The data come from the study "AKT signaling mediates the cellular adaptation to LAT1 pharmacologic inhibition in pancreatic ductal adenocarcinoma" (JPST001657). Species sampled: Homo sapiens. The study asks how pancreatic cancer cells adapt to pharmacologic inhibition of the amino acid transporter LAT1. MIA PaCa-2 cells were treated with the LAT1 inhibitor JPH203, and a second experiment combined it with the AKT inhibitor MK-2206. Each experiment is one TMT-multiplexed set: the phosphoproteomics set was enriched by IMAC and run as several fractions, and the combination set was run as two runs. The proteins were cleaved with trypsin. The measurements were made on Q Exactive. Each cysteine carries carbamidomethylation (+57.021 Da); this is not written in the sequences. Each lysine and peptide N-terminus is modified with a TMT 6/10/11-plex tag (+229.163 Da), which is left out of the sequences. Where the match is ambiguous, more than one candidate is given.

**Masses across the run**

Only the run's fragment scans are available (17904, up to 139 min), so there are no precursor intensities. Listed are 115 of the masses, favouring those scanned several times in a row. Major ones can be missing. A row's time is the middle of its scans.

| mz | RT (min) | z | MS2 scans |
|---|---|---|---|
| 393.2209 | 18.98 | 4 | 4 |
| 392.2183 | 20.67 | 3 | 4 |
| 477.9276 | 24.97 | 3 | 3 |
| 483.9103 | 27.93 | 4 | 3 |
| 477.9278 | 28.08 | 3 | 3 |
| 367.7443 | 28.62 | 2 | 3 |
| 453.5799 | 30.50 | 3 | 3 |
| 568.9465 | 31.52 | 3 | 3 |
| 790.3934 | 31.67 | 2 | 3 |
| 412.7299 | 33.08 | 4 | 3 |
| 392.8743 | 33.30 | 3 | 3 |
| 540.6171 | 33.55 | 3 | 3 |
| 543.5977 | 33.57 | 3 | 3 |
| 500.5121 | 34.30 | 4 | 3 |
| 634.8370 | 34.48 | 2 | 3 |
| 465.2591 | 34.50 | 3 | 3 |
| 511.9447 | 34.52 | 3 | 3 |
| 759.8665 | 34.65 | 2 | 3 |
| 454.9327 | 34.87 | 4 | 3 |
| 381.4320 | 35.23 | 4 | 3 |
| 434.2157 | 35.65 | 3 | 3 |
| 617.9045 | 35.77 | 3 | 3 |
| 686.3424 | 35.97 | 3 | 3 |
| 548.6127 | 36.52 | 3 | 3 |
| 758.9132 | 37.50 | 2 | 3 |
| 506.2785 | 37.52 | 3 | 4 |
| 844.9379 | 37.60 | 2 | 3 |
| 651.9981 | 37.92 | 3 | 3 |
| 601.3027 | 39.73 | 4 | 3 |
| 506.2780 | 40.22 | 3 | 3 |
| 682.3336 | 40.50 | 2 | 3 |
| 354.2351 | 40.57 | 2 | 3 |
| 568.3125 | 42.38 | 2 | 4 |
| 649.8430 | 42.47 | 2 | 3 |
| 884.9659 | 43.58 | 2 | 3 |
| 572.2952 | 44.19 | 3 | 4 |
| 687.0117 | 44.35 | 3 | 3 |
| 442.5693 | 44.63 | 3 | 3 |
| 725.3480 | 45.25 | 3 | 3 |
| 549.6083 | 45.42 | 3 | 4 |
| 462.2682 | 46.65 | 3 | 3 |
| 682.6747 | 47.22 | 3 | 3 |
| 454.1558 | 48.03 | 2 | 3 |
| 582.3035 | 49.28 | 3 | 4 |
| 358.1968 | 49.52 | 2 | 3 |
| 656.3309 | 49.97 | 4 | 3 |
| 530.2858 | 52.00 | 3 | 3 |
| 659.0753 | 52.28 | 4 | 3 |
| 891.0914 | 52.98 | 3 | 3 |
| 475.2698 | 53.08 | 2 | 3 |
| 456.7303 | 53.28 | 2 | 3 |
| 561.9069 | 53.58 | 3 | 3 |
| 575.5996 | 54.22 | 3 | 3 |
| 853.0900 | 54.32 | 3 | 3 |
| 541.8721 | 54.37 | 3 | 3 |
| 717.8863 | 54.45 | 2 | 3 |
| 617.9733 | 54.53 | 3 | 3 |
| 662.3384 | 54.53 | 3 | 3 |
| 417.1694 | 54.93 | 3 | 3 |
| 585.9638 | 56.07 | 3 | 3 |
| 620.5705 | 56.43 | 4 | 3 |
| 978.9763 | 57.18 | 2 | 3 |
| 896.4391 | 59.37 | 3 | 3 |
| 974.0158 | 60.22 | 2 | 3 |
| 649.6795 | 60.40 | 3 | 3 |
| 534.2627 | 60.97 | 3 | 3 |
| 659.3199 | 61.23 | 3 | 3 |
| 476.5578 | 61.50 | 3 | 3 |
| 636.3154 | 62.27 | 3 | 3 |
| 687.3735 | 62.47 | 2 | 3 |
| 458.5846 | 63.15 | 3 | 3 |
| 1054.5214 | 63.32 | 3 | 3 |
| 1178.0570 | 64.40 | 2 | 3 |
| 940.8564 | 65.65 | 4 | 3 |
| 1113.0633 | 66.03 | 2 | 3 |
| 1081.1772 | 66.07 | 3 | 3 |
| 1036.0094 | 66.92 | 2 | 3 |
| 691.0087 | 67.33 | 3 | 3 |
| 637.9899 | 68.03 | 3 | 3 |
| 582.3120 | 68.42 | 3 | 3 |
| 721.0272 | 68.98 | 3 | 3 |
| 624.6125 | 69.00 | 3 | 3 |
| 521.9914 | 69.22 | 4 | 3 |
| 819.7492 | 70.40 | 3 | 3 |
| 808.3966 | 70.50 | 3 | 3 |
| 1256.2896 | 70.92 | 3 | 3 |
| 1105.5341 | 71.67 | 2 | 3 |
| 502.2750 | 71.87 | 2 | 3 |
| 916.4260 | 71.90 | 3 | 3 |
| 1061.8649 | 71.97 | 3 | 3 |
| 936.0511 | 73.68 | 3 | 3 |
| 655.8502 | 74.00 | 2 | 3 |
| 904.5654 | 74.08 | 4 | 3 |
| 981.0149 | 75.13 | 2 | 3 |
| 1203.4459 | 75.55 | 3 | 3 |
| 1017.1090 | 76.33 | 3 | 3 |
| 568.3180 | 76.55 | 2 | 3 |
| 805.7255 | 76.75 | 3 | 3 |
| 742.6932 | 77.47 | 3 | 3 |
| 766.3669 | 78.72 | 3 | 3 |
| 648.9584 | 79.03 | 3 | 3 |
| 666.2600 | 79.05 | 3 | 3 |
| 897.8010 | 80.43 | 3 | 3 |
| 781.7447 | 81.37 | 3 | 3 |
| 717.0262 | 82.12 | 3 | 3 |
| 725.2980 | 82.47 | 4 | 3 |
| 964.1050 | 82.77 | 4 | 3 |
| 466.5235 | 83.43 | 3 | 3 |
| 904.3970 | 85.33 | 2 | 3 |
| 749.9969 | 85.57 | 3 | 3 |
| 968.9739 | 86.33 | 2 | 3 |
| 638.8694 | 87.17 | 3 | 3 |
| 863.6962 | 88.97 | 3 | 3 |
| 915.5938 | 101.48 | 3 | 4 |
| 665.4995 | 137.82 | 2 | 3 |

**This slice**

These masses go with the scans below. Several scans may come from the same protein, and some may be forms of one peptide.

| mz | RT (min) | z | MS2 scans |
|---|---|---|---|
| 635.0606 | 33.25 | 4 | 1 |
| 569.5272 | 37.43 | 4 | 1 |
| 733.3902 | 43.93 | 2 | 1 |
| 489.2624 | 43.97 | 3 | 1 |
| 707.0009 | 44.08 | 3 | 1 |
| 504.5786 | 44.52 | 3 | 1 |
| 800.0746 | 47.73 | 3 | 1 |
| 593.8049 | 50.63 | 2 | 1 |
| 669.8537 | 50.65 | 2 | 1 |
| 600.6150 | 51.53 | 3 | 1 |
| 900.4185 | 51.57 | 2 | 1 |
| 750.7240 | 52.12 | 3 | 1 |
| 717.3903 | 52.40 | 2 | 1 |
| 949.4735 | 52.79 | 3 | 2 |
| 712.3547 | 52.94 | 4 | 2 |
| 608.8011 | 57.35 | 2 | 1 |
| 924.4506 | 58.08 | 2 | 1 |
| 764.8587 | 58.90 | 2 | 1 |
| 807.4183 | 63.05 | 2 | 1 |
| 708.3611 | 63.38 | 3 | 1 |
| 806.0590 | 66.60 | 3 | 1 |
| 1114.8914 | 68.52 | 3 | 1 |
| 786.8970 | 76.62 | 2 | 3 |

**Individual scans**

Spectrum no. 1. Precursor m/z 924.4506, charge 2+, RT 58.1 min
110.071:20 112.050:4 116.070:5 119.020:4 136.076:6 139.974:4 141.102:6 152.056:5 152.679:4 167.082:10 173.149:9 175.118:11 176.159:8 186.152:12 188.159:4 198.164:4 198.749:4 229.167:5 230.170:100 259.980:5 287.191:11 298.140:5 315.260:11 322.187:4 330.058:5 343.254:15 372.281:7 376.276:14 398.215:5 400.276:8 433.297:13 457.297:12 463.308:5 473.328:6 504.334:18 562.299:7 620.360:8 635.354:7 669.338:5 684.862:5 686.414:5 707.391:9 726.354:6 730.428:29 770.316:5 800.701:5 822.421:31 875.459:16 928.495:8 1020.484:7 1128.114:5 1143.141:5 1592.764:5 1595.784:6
What it could be:
1. LNYSDES[Phospho]PEAGK	probable, 90%
Annotated peaks: 376.276 = y1, 433.297 = y2, 504.334 = y3, 730.428 = y5, 343.254 = b1, 457.297 = b2, 620.360 = b3, 707.391 = b4, 822.421 = b5, 928.495 = y7-H3PO4, 1020.484 = b7-H3PO4, 315.260 = a1, 875.459 = precursor-H3PO4 2+, 298.140 = PEA internal, 136.076 = imm. Y, 230.170 = cleaved tag

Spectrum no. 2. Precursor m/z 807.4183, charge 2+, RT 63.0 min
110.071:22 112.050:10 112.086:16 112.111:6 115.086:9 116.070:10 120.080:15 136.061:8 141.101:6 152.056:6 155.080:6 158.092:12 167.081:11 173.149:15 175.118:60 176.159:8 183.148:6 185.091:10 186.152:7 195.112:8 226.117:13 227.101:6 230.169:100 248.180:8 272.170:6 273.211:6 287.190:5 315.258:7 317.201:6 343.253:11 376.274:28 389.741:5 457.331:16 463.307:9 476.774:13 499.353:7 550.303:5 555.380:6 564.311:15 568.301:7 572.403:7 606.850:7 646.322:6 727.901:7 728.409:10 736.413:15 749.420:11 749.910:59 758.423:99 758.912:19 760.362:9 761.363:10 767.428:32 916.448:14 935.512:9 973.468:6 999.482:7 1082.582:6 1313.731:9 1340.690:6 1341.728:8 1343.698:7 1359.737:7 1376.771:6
What it could be:
1. IRTPS[Phospho]GEFLER	uncertain, 50%
2. IRT[Phospho]PSGEFLER	uncertain, 45%
These differ only in where the modification sits.
Annotated peaks (best match): 175.118 = y1, 564.311 = y4, 343.253 = b1, 499.353 = b2, 158.092 = y1-NH3, 916.448 = y8-H3PO4, 476.774 = b7-H3PO4 2+, 550.303 = b8-H3PO4 2+, 606.850 = b9-H3PO4 2+, 1341.728 = b10-H3PO4, 315.258 = a1, 572.403 = a3, 758.423 = precursor-H3PO4 2+, 112.086 = imm. R-NH3, 120.080 = imm. F, 230.169 = cleaved tag

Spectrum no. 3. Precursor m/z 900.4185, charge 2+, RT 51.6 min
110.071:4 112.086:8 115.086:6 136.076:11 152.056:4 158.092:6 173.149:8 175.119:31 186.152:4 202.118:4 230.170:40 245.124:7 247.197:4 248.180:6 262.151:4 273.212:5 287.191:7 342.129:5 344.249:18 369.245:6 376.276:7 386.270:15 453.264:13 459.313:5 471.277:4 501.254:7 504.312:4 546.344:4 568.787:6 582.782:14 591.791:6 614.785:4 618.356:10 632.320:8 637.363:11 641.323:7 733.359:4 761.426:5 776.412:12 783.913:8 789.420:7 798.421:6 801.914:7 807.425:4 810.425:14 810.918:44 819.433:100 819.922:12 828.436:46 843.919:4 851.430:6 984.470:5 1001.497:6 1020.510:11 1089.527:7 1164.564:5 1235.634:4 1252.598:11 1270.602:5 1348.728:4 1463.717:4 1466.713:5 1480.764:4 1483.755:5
What it could be:
1. RYS[Phospho]GNM[Oxidation]EYVISR	secure, 98%
Annotated peaks: 175.119 = y1, 262.151 = y2, 637.363 = y5, 386.270 = b1, 158.092 = y1-NH3, 245.124 = y2-NH3, 1020.510 = y9-CH4SO, 618.356 = b3-H3PO4, 789.420 = b5-H3PO4, 614.785 = b8-H3PO4 2+, 851.430 = precursor-H3PO4 2+, 112.086 = imm. R-NH3, 136.076 = imm. Y, 230.170 = cleaved tag

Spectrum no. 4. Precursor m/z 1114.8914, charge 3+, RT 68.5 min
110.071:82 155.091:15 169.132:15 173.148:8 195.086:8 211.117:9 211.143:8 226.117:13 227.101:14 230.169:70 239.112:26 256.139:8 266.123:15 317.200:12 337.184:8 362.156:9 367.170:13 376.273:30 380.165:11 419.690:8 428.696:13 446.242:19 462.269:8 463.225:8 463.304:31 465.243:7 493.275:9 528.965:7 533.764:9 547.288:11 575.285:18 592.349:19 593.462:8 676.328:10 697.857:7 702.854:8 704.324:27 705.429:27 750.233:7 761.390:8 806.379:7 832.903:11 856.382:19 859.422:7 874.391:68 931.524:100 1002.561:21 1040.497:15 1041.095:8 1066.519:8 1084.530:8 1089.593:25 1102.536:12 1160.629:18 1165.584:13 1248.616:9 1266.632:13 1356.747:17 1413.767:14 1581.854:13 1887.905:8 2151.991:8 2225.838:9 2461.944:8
What it could be:
1. SEEETS[Phospho]PLVTHQNPAGPVASAPELESK	uncertain, 60%
2. SEEETSPLVT[Phospho]HQNPAGPVASAPELESK	outside chance, 20%
3. SEEET[Phospho]SPLVTHQNPAGPVASAPELESK	outside chance, 15%
These differ only in where the modification sits.
Annotated peaks (best match): 376.273 = y1, 463.304 = y2, 592.349 = y3, 705.429 = y4, 931.524 = y6, 1002.561 = y7, 1089.593 = y8, 1160.629 = y9, 1356.747 = y11, 1413.767 = y12, 1581.854 = y14, 317.200 = b1, 446.242 = b2, 575.285 = b3, 704.324 = b4, 493.275 = y7-NH3 2+, 874.391 = b6-H3PO4, 1084.530 = b8-H3PO4, 547.288 = a3, 676.328 = a4, 211.117 = TH-CO internal, 211.143 = PL internal, 226.117 = PAG internal, 227.101 = PE internal, 239.112 = TH internal, 266.123 = HQ internal, 367.170 = THQ internal, 380.165 = HQN internal, 110.071 = imm. H, 230.169 = cleaved tag

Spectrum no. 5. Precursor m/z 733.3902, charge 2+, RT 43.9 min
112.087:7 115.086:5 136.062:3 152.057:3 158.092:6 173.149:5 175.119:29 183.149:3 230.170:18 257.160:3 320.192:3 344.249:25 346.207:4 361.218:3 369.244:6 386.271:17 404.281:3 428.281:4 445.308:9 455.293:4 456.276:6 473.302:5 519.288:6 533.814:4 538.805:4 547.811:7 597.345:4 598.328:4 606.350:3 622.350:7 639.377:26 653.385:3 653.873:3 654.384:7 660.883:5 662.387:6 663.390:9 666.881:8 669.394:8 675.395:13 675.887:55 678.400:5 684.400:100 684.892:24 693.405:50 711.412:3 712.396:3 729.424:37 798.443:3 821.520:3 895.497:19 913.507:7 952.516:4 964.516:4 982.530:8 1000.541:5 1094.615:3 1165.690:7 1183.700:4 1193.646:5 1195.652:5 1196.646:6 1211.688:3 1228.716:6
What it could be:
1. RSPS[Phospho]PLGTSVR	secure, 99%
Annotated peaks: 175.119 = y1, 361.218 = y3, 519.288 = y5, 729.424 = y7, 386.271 = b1, 473.302 = b2, 158.092 = y1-NH3, 257.160 = y2-NH3, 711.412 = y7-H2O, 712.396 = y7-NH3, 798.443 = y8-H3PO4, 895.497 = y9-H3PO4, 982.530 = y10-H3PO4, 455.293 = b2-H2O, 456.276 = b2-NH3, 639.377 = b4-H3PO4, 1094.615 = b9-H3PO4, 547.811 = b9-H3PO4 2+, 597.345 = b10-H3PO4 2+, 445.308 = a2, 684.400 = precursor-H3PO4 2+, 112.087 = imm. R-NH3, 230.170 = cleaved tag

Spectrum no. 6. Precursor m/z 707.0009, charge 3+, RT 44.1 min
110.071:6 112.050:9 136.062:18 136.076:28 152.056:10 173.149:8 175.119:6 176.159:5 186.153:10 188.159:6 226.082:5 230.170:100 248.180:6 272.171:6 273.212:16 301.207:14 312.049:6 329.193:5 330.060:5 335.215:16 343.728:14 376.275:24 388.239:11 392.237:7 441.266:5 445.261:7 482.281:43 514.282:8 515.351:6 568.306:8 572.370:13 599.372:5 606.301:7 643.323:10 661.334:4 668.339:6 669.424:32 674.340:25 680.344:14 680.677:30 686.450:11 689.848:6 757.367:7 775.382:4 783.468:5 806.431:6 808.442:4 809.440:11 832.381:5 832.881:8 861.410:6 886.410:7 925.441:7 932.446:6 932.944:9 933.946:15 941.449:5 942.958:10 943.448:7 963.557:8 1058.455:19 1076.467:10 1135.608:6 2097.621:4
What it could be:
1. ASGS[Phospho]ENEGDYNPGRK	secure, 99%
Annotated peaks: 376.275 = y1, 686.450 = y4, 343.728 = y4 2+, 963.557 = y6, 482.281 = y6 2+, 1135.608 = y8, 568.306 = y8 2+, 689.848 = y10 2+, 301.207 = b1, 388.239 = b2, 445.261 = b3, 515.351 = y2-NH3, 572.370 = y3-NH3, 669.424 = y4-NH3, 335.215 = y4-NH3 2+, 783.468 = y5-NH3, 392.237 = y5-NH3 2+, 514.282 = b4-H3PO4, 643.323 = b5-H3PO4, 757.367 = b6-H3PO4, 886.410 = b7-H3PO4, 1058.455 = b9-H3PO4, 273.212 = a1, 674.340 = precursor-H3PO4 3+, 136.076 = imm. Y, 230.170 = cleaved tag

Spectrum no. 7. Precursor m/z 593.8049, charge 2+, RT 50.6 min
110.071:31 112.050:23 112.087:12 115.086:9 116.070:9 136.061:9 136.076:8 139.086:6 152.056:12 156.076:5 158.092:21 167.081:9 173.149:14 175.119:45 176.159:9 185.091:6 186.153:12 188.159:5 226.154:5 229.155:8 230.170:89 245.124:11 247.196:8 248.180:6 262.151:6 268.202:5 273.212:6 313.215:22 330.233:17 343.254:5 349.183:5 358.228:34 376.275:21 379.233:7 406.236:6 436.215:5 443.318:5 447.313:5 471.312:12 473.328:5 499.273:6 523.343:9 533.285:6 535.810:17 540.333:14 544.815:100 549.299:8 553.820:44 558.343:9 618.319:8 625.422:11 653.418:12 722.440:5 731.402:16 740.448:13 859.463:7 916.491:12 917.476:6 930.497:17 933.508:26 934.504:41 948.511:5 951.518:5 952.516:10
What it could be:
1. QLS[Phospho]LSSSR	probable, 95%
Annotated peaks: 175.119 = y1, 262.151 = y2, 349.183 = y3, 436.215 = y4, 549.299 = y5, 358.228 = b1, 471.312 = b2, 158.092 = y1-NH3, 245.124 = y2-NH3, 618.319 = y6-H3PO4, 731.402 = y7-H3PO4, 540.333 = b3-H3PO4, 653.418 = b4-H3PO4, 740.448 = b5-H3PO4, 330.233 = a1, 443.318 = a2, 544.815 = precursor-H3PO4 2+, 112.087 = imm. R-NH3, 230.170 = cleaved tag

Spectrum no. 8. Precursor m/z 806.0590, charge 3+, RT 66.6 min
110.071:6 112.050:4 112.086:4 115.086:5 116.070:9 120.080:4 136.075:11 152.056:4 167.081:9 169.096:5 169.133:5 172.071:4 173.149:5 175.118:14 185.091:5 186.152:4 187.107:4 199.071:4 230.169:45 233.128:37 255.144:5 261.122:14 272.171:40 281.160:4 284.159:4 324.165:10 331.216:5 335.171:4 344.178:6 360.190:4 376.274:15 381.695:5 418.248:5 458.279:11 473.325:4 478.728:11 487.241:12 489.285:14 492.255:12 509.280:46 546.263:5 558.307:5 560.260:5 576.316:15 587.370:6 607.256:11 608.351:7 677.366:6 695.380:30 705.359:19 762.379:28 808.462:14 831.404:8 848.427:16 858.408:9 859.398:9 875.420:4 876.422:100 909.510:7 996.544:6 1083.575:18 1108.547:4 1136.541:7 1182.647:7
What it could be:
1. TSASEGNPYVSSTLSVPAS[Phospho]PR	secure, 99%
Annotated peaks: 175.118 = y1, 272.171 = y2, 607.256 = y5, 331.216 = b1, 418.248 = b2, 489.285 = b3, 576.316 = b4, 705.359 = b5, 762.379 = b6, 876.422 = b7, 1136.541 = b9, 255.144 = y2-NH3, 509.280 = y5-H3PO4, 608.351 = y6-H3PO4, 695.380 = y7-H3PO4, 808.462 = y8-H3PO4, 909.510 = y9-H3PO4, 996.544 = y10-H3PO4, 1083.575 = y11-H3PO4, 1182.647 = y12-H3PO4, 558.307 = b4-H2O, 858.408 = b7-H2O, 859.398 = b7-NH3, 677.366 = a5, 848.427 = a7, 1108.547 = a9, 169.096 = PA internal, 172.071 = GN internal, 187.107 = VS internal, 233.128 = PY-CO internal, 261.122 = PY internal, 284.159 = SVP internal, 360.190 = PYV internal, 112.086 = imm. R-NH3, 136.075 = imm. Y, 230.169 = cleaved tag

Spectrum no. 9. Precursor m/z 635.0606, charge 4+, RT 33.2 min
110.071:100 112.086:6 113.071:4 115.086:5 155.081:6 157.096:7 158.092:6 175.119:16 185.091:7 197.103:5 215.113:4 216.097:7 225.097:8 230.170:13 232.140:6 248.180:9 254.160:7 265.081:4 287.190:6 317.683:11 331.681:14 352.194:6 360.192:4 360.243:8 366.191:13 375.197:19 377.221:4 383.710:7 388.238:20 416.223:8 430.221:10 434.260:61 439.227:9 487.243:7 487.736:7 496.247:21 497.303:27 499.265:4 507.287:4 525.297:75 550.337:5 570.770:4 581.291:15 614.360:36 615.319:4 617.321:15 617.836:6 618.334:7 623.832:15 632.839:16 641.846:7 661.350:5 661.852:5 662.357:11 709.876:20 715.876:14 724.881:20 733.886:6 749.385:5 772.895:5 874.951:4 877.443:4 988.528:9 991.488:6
What it could be:
1. GTHHSQNPSPGSSS[Phospho]PRPSVVGR	favoured, 80%
2. GTHHSQNPS[Phospho]PGSSSPRPSVVGR	outside chance, 10%
These differ only in where the modification sits.
Annotated peaks (best match): 175.119 = y1, 232.140 = y2, 614.360 = y6, 434.260 = y8 2+, 287.190 = b1, 388.238 = b2, 525.297 = b3, 662.357 = b4, 331.681 = b4 2+, 749.385 = b5, 375.197 = b5 2+, 877.443 = b6, 439.227 = b6 2+, 991.488 = b7, 496.247 = b7 2+, 158.092 = y1-NH3, 215.113 = y2-NH3, 377.221 = y7-NH3 2+, 632.839 = y13-H3PO4 2+, 724.881 = y15-H3PO4 2+, 507.287 = b3-H2O, 366.191 = b5-H2O 2+, 430.221 = b6-H2O 2+, 487.243 = b7-H2O 2+, 487.736 = b7-NH3 2+, 360.243 = a2, 497.303 = a3, 155.081 = PG internal, 157.096 = VG internal, 185.091 = PS internal, 197.103 = HS-CO internal, 216.097 = SQ internal, 225.097 = HS internal, 254.160 = PR internal, 110.071 = imm. H, 112.086 = imm. R-NH3, 230.170 = cleaved tag

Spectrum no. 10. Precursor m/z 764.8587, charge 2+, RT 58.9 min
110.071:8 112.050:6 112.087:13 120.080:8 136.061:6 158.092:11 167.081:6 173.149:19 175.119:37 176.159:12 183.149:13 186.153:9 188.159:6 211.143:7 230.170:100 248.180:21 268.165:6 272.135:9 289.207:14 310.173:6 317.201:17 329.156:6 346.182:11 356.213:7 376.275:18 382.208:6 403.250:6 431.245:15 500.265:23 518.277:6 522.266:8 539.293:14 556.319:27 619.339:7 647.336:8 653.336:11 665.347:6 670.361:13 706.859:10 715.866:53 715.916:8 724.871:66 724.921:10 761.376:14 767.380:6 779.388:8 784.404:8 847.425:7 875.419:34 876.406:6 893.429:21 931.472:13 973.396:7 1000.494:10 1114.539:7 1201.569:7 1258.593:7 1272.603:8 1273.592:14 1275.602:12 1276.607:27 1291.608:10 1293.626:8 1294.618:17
What it could be:
1. SNS[Phospho]FNNPLGNR	secure, 99%
Annotated peaks: 175.119 = y1, 346.182 = y3, 556.319 = y5, 670.361 = y6, 784.404 = y7, 931.472 = y8, 317.201 = b1, 431.245 = b2, 973.396 = b6, 158.092 = y1-NH3, 272.135 = y2-NH3, 329.156 = y3-NH3, 539.293 = y5-NH3, 653.336 = y6-NH3, 767.380 = y7-NH3, 1000.494 = y9-H3PO4, 1114.539 = y10-H3PO4, 500.265 = b3-H3PO4, 647.336 = b4-H3PO4, 761.376 = b5-H3PO4, 875.419 = b6-H3PO4, 289.207 = a1, 403.250 = a2, 715.866 = precursor-H3PO4 2+, 183.149 = PL-CO internal, 211.143 = PL internal, 268.165 = PLG internal, 382.208 = NPLG internal, 112.087 = imm. R-NH3, 120.080 = imm. F, 230.170 = cleaved tag

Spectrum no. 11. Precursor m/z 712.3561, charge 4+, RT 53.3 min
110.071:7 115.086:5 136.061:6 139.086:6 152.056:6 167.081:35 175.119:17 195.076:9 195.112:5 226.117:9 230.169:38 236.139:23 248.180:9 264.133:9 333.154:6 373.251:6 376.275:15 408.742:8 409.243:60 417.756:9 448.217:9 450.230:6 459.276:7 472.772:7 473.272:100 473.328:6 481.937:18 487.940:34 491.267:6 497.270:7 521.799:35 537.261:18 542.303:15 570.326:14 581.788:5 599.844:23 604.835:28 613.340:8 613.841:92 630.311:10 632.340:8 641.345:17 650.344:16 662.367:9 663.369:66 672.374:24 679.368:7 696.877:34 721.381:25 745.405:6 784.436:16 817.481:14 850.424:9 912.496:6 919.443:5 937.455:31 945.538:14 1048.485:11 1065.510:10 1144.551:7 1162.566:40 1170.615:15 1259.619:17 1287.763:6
What it could be:
1. DKDQPPSPS[Phospho]PPPQSEALSSTSR	probable, 85%
2. DKDQPPS[Phospho]PSPPPQSEALSSTSR	outside chance, 15%
These differ only in where the modification sits.
Annotated peaks (best match): 175.119 = y1, 450.230 = y4, 537.261 = y5, 650.344 = y6, 721.381 = y7, 850.424 = y8, 937.455 = y9, 1065.510 = y10, 1162.566 = y11, 581.788 = y11 2+, 1259.619 = y12, 630.311 = y12 2+, 817.481 = b3, 409.243 = b3 2+, 945.538 = b4, 473.272 = b4 2+, 521.799 = b5 2+, 570.326 = b6 2+, 613.841 = b7 2+, 662.367 = b8 2+, 632.340 = y6-H2O, 919.443 = y9-H2O, 1048.485 = y10-NH3, 1144.551 = y11-H2O, 604.835 = b7-H2O 2+, 696.877 = b9-H3PO4 2+, 745.405 = b10-H3PO4 2+, 195.112 = PP internal, 226.117 = QP internal, 230.169 = cleaved tag

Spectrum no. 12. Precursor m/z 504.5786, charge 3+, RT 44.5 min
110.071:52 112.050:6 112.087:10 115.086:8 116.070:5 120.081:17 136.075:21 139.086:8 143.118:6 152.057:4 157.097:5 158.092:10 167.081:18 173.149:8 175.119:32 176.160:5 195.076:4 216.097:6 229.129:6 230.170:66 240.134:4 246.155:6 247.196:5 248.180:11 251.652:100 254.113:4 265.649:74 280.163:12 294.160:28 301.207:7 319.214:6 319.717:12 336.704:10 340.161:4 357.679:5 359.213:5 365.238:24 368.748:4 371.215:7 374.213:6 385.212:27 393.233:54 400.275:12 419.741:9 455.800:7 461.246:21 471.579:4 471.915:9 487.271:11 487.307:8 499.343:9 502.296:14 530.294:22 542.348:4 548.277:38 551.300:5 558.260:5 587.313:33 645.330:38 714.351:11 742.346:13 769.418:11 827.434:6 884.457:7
What it could be:
1. YHGLS[Phospho]PSSQAR	secure, 99%
Annotated peaks: 175.119 = y1, 246.155 = y2, 374.213 = y3, 461.246 = y4, 548.277 = y5, 645.330 = y6, 393.233 = b1, 530.294 = b2, 265.649 = b2 2+, 587.313 = b3, 294.160 = b3 2+, 158.092 = y1-NH3, 229.129 = y2-NH3, 714.351 = y7-H3PO4, 357.679 = y7-H3PO4 2+, 827.434 = y8-H3PO4, 884.457 = y9-H3PO4, 769.418 = b5-H3PO4, 385.212 = b5-H3PO4 2+, 365.238 = a1, 502.296 = a2, 471.915 = precursor-H3PO4 3+, 216.097 = SQ internal, 110.071 = imm. H, 112.087 = imm. R-NH3, 136.075 = imm. Y, 230.170 = cleaved tag

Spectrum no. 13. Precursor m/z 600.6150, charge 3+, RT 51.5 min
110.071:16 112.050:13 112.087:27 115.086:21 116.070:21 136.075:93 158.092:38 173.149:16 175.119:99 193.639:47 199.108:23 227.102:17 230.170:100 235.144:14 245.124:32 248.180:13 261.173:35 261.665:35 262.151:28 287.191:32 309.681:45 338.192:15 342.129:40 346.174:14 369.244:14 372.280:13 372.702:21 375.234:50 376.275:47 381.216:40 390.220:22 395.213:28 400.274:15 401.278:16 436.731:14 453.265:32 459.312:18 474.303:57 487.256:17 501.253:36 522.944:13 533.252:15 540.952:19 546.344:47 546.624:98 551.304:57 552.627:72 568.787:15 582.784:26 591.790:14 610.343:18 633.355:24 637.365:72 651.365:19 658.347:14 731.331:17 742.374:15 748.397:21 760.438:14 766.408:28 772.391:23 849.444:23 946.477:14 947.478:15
The same neutral mass as scan 3, at another charge and at about the same time. Shared peaks include scan 3's y1, y2 and y5.
What it could be:
1. RYS[Phospho]GNM[Oxidation]EYVISR	secure, 99%
Annotated peaks: 175.119 = y1, 262.151 = y2, 375.234 = y3, 474.303 = y4, 637.365 = y5, 766.408 = y6, 193.639 = b1 2+, 158.092 = y1-NH3, 245.124 = y2-NH3, 748.397 = y6-H2O, 849.444 = y7-CH4SO, 309.681 = b3-H3PO4 2+, 338.192 = b4-H3PO4 2+, 395.213 = b5-H3PO4 2+, 533.252 = b7-H3PO4 2+, 112.087 = imm. R-NH3, 136.075 = imm. Y, 230.170 = cleaved tag

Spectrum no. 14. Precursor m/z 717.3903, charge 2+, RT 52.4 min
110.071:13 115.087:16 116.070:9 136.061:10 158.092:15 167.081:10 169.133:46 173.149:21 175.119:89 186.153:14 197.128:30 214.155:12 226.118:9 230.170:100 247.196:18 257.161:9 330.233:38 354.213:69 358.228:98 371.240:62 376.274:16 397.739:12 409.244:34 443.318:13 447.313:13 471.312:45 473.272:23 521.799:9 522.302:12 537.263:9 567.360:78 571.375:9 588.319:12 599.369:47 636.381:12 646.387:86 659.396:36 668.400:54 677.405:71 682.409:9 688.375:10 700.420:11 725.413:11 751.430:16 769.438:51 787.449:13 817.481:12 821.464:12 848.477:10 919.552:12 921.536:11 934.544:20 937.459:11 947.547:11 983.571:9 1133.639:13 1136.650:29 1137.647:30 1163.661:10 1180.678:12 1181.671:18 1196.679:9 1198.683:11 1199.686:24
What it could be:
1. QIQTS[Phospho]PVPVR	secure, 99%
Annotated peaks: 175.119 = y1, 371.240 = y3, 567.360 = y5, 358.228 = b1, 471.312 = b2, 599.369 = b3, 700.420 = b4, 158.092 = y1-NH3, 257.161 = y2-NH3, 354.213 = y3-NH3, 636.381 = y6-H3PO4, 682.409 = b4-H2O, 769.438 = b5-H3PO4, 330.233 = a1, 443.318 = a2, 571.375 = a3, 668.400 = precursor-H3PO4 2+, 169.133 = PV-CO internal, 197.128 = PV internal, 230.170 = cleaved tag

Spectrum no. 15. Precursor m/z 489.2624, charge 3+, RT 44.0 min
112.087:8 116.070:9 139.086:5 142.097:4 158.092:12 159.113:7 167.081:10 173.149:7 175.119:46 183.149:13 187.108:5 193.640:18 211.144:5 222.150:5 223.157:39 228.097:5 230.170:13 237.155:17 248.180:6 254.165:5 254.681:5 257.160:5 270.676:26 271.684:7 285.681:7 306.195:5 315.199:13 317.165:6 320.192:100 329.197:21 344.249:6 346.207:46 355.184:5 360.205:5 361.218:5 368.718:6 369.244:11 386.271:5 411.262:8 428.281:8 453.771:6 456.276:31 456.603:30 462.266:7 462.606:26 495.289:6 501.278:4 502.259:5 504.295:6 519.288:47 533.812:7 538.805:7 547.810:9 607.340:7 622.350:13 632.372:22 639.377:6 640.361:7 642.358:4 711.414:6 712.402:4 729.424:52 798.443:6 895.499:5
The same neutral mass as scan 5, at another charge and at about the same time. The peaks in common include that scan's b1, y1, y3, y5 and y7.
What it could be:
1. RSPS[Phospho]PLGTSVR	secure, 99%
Annotated peaks: 175.119 = y1, 361.218 = y3, 462.266 = y4, 519.288 = y5, 632.372 = y6, 729.424 = y7, 386.271 = b1, 193.640 = b1 2+, 237.155 = b2 2+, 285.681 = b3 2+, 158.092 = y1-NH3, 257.160 = y2-NH3, 501.278 = y5-H2O, 502.259 = y5-NH3, 711.414 = y7-H2O, 712.402 = y7-NH3, 798.443 = y8-H3PO4, 895.499 = y9-H3PO4, 456.276 = b2-NH3, 639.377 = b4-H3PO4, 320.192 = b4-H3PO4 2+, 368.718 = b5-H3PO4 2+, 453.771 = b7-H3PO4 2+, 504.295 = b8-H3PO4 2+, 547.810 = b9-H3PO4 2+, 456.603 = precursor-H3PO4 3+, 159.113 = SV-CO internal, 183.149 = PL-CO internal, 187.108 = SV internal, 211.144 = PL internal, 112.087 = imm. R-NH3, 230.170 = cleaved tag

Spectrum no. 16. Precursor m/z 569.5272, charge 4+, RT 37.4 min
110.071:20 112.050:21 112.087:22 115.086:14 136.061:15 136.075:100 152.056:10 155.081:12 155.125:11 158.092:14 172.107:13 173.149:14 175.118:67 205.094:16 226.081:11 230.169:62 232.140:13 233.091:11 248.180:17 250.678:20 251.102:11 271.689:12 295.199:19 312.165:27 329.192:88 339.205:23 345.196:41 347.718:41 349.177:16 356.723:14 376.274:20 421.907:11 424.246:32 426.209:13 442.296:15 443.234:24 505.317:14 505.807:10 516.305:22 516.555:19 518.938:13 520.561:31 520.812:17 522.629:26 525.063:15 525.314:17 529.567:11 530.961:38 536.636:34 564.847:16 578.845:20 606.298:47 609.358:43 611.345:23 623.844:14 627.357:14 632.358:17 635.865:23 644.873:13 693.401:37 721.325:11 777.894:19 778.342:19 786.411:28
What it could be:
1. RKAS[Phospho]GSENEGDYNPGR	probable, 90%
2. RKASGS[Phospho]ENEGDYNPGR	outside chance, 10%
These differ only in where the modification sits.
Annotated peaks (best match): 175.118 = y1, 232.140 = y2, 329.192 = y3, 443.234 = y4, 606.298 = y5, 721.325 = y6, 778.342 = y7, 158.092 = y1-NH3, 312.165 = y3-NH3, 426.209 = y4-NH3, 442.296 = b4-H3PO4 2+, 578.845 = b7-H3PO4 2+, 635.865 = b8-H3PO4 2+, 786.411 = b11-H3PO4 2+, 112.087 = imm. R-NH3, 136.075 = imm. Y, 230.169 = cleaved tag

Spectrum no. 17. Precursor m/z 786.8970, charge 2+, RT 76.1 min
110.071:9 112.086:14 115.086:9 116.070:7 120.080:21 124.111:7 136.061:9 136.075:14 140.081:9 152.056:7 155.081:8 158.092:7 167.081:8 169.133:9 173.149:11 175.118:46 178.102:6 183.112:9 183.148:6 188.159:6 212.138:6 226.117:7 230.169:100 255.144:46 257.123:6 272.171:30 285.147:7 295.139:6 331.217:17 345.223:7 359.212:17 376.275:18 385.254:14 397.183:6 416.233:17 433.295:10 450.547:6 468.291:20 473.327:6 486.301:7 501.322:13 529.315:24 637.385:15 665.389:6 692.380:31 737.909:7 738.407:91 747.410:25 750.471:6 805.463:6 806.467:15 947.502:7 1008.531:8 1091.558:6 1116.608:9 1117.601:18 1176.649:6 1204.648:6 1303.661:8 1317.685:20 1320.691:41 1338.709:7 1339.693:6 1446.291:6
What it could be:
1. EGLYLSDT[Phospho]LPR	uncertain, 50%
2. EGLYLS[Phospho]DTLPR	uncertain, 50%
These differ only in where the modification sits.
Annotated peaks (best match): 175.118 = y1, 272.171 = y2, 385.254 = y3, 359.212 = b1, 416.233 = b2, 529.315 = b3, 692.380 = b4, 805.463 = b5, 158.092 = y1-NH3, 255.144 = y2-NH3, 468.291 = y4-H3PO4, 1116.608 = y10-H3PO4, 331.217 = a1, 501.322 = a3, 737.909 = precursor-H3PO4 2+, 112.086 = imm. R-NH3, 136.075 = imm. Y, 230.169 = cleaved tag

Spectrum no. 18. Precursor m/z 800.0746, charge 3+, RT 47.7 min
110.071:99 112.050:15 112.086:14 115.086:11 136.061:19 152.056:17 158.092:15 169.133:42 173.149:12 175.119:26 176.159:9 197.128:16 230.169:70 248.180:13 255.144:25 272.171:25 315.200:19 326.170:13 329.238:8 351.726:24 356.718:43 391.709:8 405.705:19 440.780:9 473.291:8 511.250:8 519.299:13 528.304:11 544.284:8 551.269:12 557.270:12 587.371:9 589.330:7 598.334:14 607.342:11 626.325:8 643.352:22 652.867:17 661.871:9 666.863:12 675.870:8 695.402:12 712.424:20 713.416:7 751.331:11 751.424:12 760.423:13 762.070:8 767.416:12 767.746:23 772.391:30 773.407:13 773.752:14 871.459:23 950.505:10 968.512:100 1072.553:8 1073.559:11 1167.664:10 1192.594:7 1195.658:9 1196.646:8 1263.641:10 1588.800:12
What it could be:
1. VGSRT[Phospho]PVEASHPVENASVPR	secure, 99%
Annotated peaks: 175.119 = y1, 272.171 = y2, 643.352 = y6, 772.391 = y7, 871.459 = y8, 968.512 = y9, 1192.594 = y11, 1263.641 = y12, 1588.800 = y15, 329.238 = b1, 473.291 = b3, 315.200 = b4 2+, 405.705 = b5 2+, 158.092 = y1-NH3, 255.144 = y2-NH3, 626.325 = y6-NH3, 950.505 = y9-H2O, 544.284 = y10-H2O 2+, 712.424 = b5-H3PO4, 356.718 = b5-H3PO4 2+, 519.299 = b8-H3PO4 2+, 1195.658 = b10-H3PO4, 598.334 = b10-H3PO4 2+, 666.863 = b11-H3PO4 2+, 767.416 = precursor-H3PO4 3+, 169.133 = PV-CO internal, 197.128 = PV internal, 326.170 = PVE internal, 511.250 = PVENA internal, 110.071 = imm. H, 112.086 = imm. R-NH3, 230.169 = cleaved tag, 767.746 = precursor-H3PO4 3+ isotope

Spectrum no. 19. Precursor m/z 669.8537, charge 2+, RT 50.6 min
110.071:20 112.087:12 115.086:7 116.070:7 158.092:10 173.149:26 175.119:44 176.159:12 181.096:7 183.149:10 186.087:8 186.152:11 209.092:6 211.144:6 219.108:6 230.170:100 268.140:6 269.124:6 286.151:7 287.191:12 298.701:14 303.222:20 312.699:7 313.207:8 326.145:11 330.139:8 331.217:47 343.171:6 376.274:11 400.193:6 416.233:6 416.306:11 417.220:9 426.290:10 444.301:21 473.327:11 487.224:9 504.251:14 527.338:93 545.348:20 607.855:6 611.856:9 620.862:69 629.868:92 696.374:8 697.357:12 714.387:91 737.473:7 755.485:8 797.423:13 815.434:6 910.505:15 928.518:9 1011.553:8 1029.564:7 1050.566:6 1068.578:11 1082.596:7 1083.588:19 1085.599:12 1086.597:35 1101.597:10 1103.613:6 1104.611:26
What it could be:
1. TLT[Phospho]PISGGQR	secure, 99%
Annotated peaks: 175.119 = y1, 417.220 = y4, 504.251 = y5, 714.387 = y7, 331.217 = b1, 444.301 = b2, 158.092 = y1-NH3, 286.151 = y2-NH3, 343.171 = y3-NH3, 400.193 = y4-NH3, 487.224 = y5-NH3, 696.374 = y7-H2O, 697.357 = y7-NH3, 797.423 = y8-H3PO4, 910.505 = y9-H3PO4, 426.290 = b2-H2O, 527.338 = b3-H3PO4, 737.473 = b5-H3PO4, 303.222 = a1, 416.306 = a2, 620.862 = precursor-H3PO4 2+, 183.149 = PI-CO internal, 186.087 = GQ internal, 211.144 = PI internal, 330.139 = SGGQ internal, 112.087 = imm. R-NH3, 230.170 = cleaved tag

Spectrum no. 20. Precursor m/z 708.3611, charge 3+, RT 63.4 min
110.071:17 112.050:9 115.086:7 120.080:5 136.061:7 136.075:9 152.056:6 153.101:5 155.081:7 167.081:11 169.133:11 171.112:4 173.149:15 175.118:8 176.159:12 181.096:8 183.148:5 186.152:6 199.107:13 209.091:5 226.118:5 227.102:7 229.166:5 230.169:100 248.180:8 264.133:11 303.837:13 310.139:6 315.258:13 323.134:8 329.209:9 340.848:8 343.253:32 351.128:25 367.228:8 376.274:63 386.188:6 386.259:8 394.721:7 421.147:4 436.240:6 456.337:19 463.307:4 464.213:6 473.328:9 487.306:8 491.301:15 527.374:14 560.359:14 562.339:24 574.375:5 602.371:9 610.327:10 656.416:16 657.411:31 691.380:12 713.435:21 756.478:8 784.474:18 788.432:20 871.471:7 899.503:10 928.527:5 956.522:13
What it could be:
1. IIAEGAN[Deamidated]GPT[Phospho]TPEADK	probable, 90%
Annotated peaks: 376.274 = y1, 491.301 = y2, 562.339 = y3, 691.380 = y4, 788.432 = y5, 394.721 = y5 2+, 343.253 = b1, 456.337 = b2, 527.374 = b3, 656.416 = b4, 713.435 = b5, 784.474 = b6, 899.503 = b7, 956.522 = b8, 871.471 = y6-H2O, 436.240 = y6-H2O 2+, 315.258 = a1, 756.478 = a6, 928.527 = a8, 230.169 = cleaved tag

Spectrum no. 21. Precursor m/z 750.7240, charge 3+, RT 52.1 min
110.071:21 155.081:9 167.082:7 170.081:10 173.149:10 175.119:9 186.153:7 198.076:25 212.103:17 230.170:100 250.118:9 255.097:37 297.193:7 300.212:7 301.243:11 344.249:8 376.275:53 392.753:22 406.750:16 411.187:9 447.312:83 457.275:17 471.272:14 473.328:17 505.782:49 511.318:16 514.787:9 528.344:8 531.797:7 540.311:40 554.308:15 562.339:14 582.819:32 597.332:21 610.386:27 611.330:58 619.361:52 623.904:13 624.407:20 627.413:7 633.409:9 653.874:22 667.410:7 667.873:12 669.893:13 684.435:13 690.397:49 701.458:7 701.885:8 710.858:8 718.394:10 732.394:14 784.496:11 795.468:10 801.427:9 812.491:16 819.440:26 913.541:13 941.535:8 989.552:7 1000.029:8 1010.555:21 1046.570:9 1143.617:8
What it could be:
1. RAAVGQES[Phospho]PGGLEAGNAK	secure, 99%
Annotated peaks: 376.275 = y1, 447.312 = y2, 528.344 = b3, 627.413 = b4, 684.435 = b5, 812.491 = b6, 406.750 = b6 2+, 941.535 = b7, 471.272 = b7 2+, 801.427 = y6-NH3, 514.787 = y9-NH3 2+, 511.318 = b3-NH3, 610.386 = b4-NH3, 667.410 = b5-NH3, 795.468 = b6-NH3, 1010.555 = b8-H3PO4, 505.782 = b8-H3PO4 2+, 554.308 = b9-H3PO4 2+, 582.819 = b10-H3PO4 2+, 611.330 = b11-H3PO4 2+, 667.873 = b12-H3PO4 2+, 732.394 = b13-H3PO4 2+, 784.496 = a6, 913.541 = a7, 155.081 = PG internal, 212.103 = PGG internal, 230.170 = cleaved tag

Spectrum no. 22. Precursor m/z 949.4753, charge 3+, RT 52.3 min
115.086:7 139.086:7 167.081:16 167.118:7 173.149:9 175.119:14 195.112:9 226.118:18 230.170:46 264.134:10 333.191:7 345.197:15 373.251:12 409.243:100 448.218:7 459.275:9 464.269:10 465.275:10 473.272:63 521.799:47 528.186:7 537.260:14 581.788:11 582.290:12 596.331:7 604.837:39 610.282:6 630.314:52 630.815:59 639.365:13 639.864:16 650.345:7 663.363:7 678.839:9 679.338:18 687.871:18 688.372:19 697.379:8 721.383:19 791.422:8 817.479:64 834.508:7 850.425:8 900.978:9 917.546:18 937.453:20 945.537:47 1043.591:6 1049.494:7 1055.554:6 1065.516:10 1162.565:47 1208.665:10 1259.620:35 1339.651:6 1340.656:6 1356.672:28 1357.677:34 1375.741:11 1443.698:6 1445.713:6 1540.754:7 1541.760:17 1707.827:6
Same neutral mass as scan 11, at another charge. A modification may sit on another residue here, which would move the fragments between the two sites. The peaks in common include scan 11's y7, y8, y9, y10, y11, y11 2+, y12 and y12 2+.
What it could be:
1. DKDQPPS[Phospho]PSPPPQSEALSSTSR	secure, 99%
Annotated peaks: 175.119 = y1, 537.260 = y5, 650.345 = y6, 721.383 = y7, 850.425 = y8, 937.453 = y9, 1065.516 = y10, 1162.565 = y11, 581.788 = y11 2+, 1259.620 = y12, 630.314 = y12 2+, 1356.672 = y13, 678.839 = y13 2+, 1443.698 = y14, 1540.754 = y15, 345.197 = b1, 817.479 = b3, 409.243 = b3 2+, 945.537 = b4, 473.272 = b4 2+, 521.799 = b5 2+, 1339.651 = y13-NH3, 464.269 = b4-H2O 2+, 1208.665 = b7-H3PO4, 604.837 = b7-H3PO4 2+, 917.546 = a4, 167.118 = PP-CO internal, 195.112 = PP internal, 226.118 = QP internal, 610.282 = PPQSEA internal, 230.170 = cleaved tag, 582.290 = y11 2+ isotope, 630.815 = y12 2+ isotope, 1340.656 = y13-NH3 isotope, 1357.677 = y13 isotope

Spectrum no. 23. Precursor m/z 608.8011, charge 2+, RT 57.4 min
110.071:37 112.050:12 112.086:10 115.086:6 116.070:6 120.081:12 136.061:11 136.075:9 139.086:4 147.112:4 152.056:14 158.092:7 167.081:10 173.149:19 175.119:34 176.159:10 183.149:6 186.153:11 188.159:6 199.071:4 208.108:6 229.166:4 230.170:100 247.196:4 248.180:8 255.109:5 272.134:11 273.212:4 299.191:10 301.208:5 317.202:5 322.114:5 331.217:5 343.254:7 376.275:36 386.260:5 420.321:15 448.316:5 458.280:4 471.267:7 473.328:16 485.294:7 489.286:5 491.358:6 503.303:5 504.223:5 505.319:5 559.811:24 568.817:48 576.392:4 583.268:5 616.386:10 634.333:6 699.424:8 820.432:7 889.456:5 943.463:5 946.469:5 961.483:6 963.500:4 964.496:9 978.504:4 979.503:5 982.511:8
What it could be:
1. S[Phospho]SVLTMNR	favoured, 70%
2. SS[Phospho]VLTMNR	outside chance, 25%
These differ only in where the modification sits.
Annotated peaks (best match): 175.119 = y1, 634.333 = y5, 820.432 = y7, 583.268 = b3, 158.092 = y1-NH3, 272.134 = y2-NH3, 504.223 = y4-NH3, 485.294 = b3-H3PO4, 699.424 = b5-H3PO4, 559.811 = precursor-H3PO4 2+, 112.086 = imm. R-NH3, 230.170 = cleaved tag

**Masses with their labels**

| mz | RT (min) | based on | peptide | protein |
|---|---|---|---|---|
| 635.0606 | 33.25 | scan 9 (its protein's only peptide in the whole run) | GTHHSQNPSPGSSS[Phospho]PRPSVVGR (site uncertain) | RTTN (or a close relative) (rests on one peptide) |
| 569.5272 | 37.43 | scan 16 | RKAS[Phospho]GSENEGDYNPGR (site uncertain) | TOP2B |
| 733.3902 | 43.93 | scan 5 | RSPS[Phospho]PLGTSVR | PHLDB2 |
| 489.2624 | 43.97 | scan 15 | RSPS[Phospho]PLGTSVR | PHLDB2 |
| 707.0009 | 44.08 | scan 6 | ASGS[Phospho]ENEGDYNPGRK | TOP2B |
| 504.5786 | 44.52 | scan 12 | YHGLS[Phospho]PSSQAR | RECQL4 |
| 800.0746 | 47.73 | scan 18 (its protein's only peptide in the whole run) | VGSRT[Phospho]PVEASHPVENASVPR | GOLGA5 (rests on one peptide) |
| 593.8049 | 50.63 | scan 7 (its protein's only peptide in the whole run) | QLS[Phospho]LSSSR | LIMD1 (rests on one peptide) |
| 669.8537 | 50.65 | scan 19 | TLT[Phospho]PISGGQR | ORC1 |
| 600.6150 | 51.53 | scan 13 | RYS[Phospho]GNM[Oxidation]EYVISR | LATS1 |
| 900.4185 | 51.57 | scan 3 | RYS[Phospho]GNM[Oxidation]EYVISR | LATS1 |
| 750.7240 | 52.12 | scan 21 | RAAVGQES[Phospho]PGGLEAGNAK | PDS5A |
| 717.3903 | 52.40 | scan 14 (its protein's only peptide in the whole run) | QIQTS[Phospho]PVPVR | LATS2 (rests on one peptide) |
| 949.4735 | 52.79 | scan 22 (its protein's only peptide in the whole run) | DKDQPPS[Phospho]PSPPPQSEALSSTSR | MON1B (rests on one peptide) |
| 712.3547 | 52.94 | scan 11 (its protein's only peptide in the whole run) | DKDQPPSPS[Phospho]PPPQSEALSSTSR (site uncertain) | MON1B (rests on one peptide) |
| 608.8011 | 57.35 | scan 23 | S[Phospho]SVLTMNR (site uncertain) | ORC1 |
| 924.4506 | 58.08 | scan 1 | LNYSDES[Phospho]PEAGK | SENP6 |
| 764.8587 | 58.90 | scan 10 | SNS[Phospho]FNNPLGNR | LATS1 |
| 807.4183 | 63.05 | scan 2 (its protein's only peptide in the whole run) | IRTPS[Phospho]GEFLER (site uncertain) | FAF1 (rests on one peptide) |
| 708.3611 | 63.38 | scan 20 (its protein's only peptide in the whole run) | IIAEGAN[Deamidated]GPT[Phospho]TPEADK | GLUD2 (or a close relative) (rests on one peptide) |
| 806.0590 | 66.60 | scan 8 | TSASEGNPYVSSTLSVPAS[Phospho]PR | PHLDB2 |
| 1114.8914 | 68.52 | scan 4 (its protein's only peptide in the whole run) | SEEETS[Phospho]PLVTHQNPAGPVASAPELESK (site uncertain) | SLC1A4 (rests on one peptide) |
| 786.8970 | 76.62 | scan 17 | EGLYLSDT[Phospho]LPR (site uncertain) | PHLDB2 |

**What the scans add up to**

- Scans 3, 10 and 13: 2 peptides of Serine/threonine-protein kinase LATS1 (LATS1, O95835). These scans cover residues 276-287 and 462-472 of its 1130 residues.
- Scans 5, 8, 15 and 17: 3 peptides of Pleckstrin homology-like domain family B member 2 (PHLDB2, Q86SQ0). These scans cover residues 70-80, 316-336 and 891-901 of its 1253 residues.
- Scans 6 and 16: 2 peptides of DNA topoisomerase 2-beta (TOP2B, Q02880). These scans cover residues 1547-1563 of its 1626 residues.
- Scans 19 and 23: 2 peptides of Origin recognition complex subunit 1 (ORC1, Q13415). These scans cover residues 335-344 and 383-390 of its 861 residues.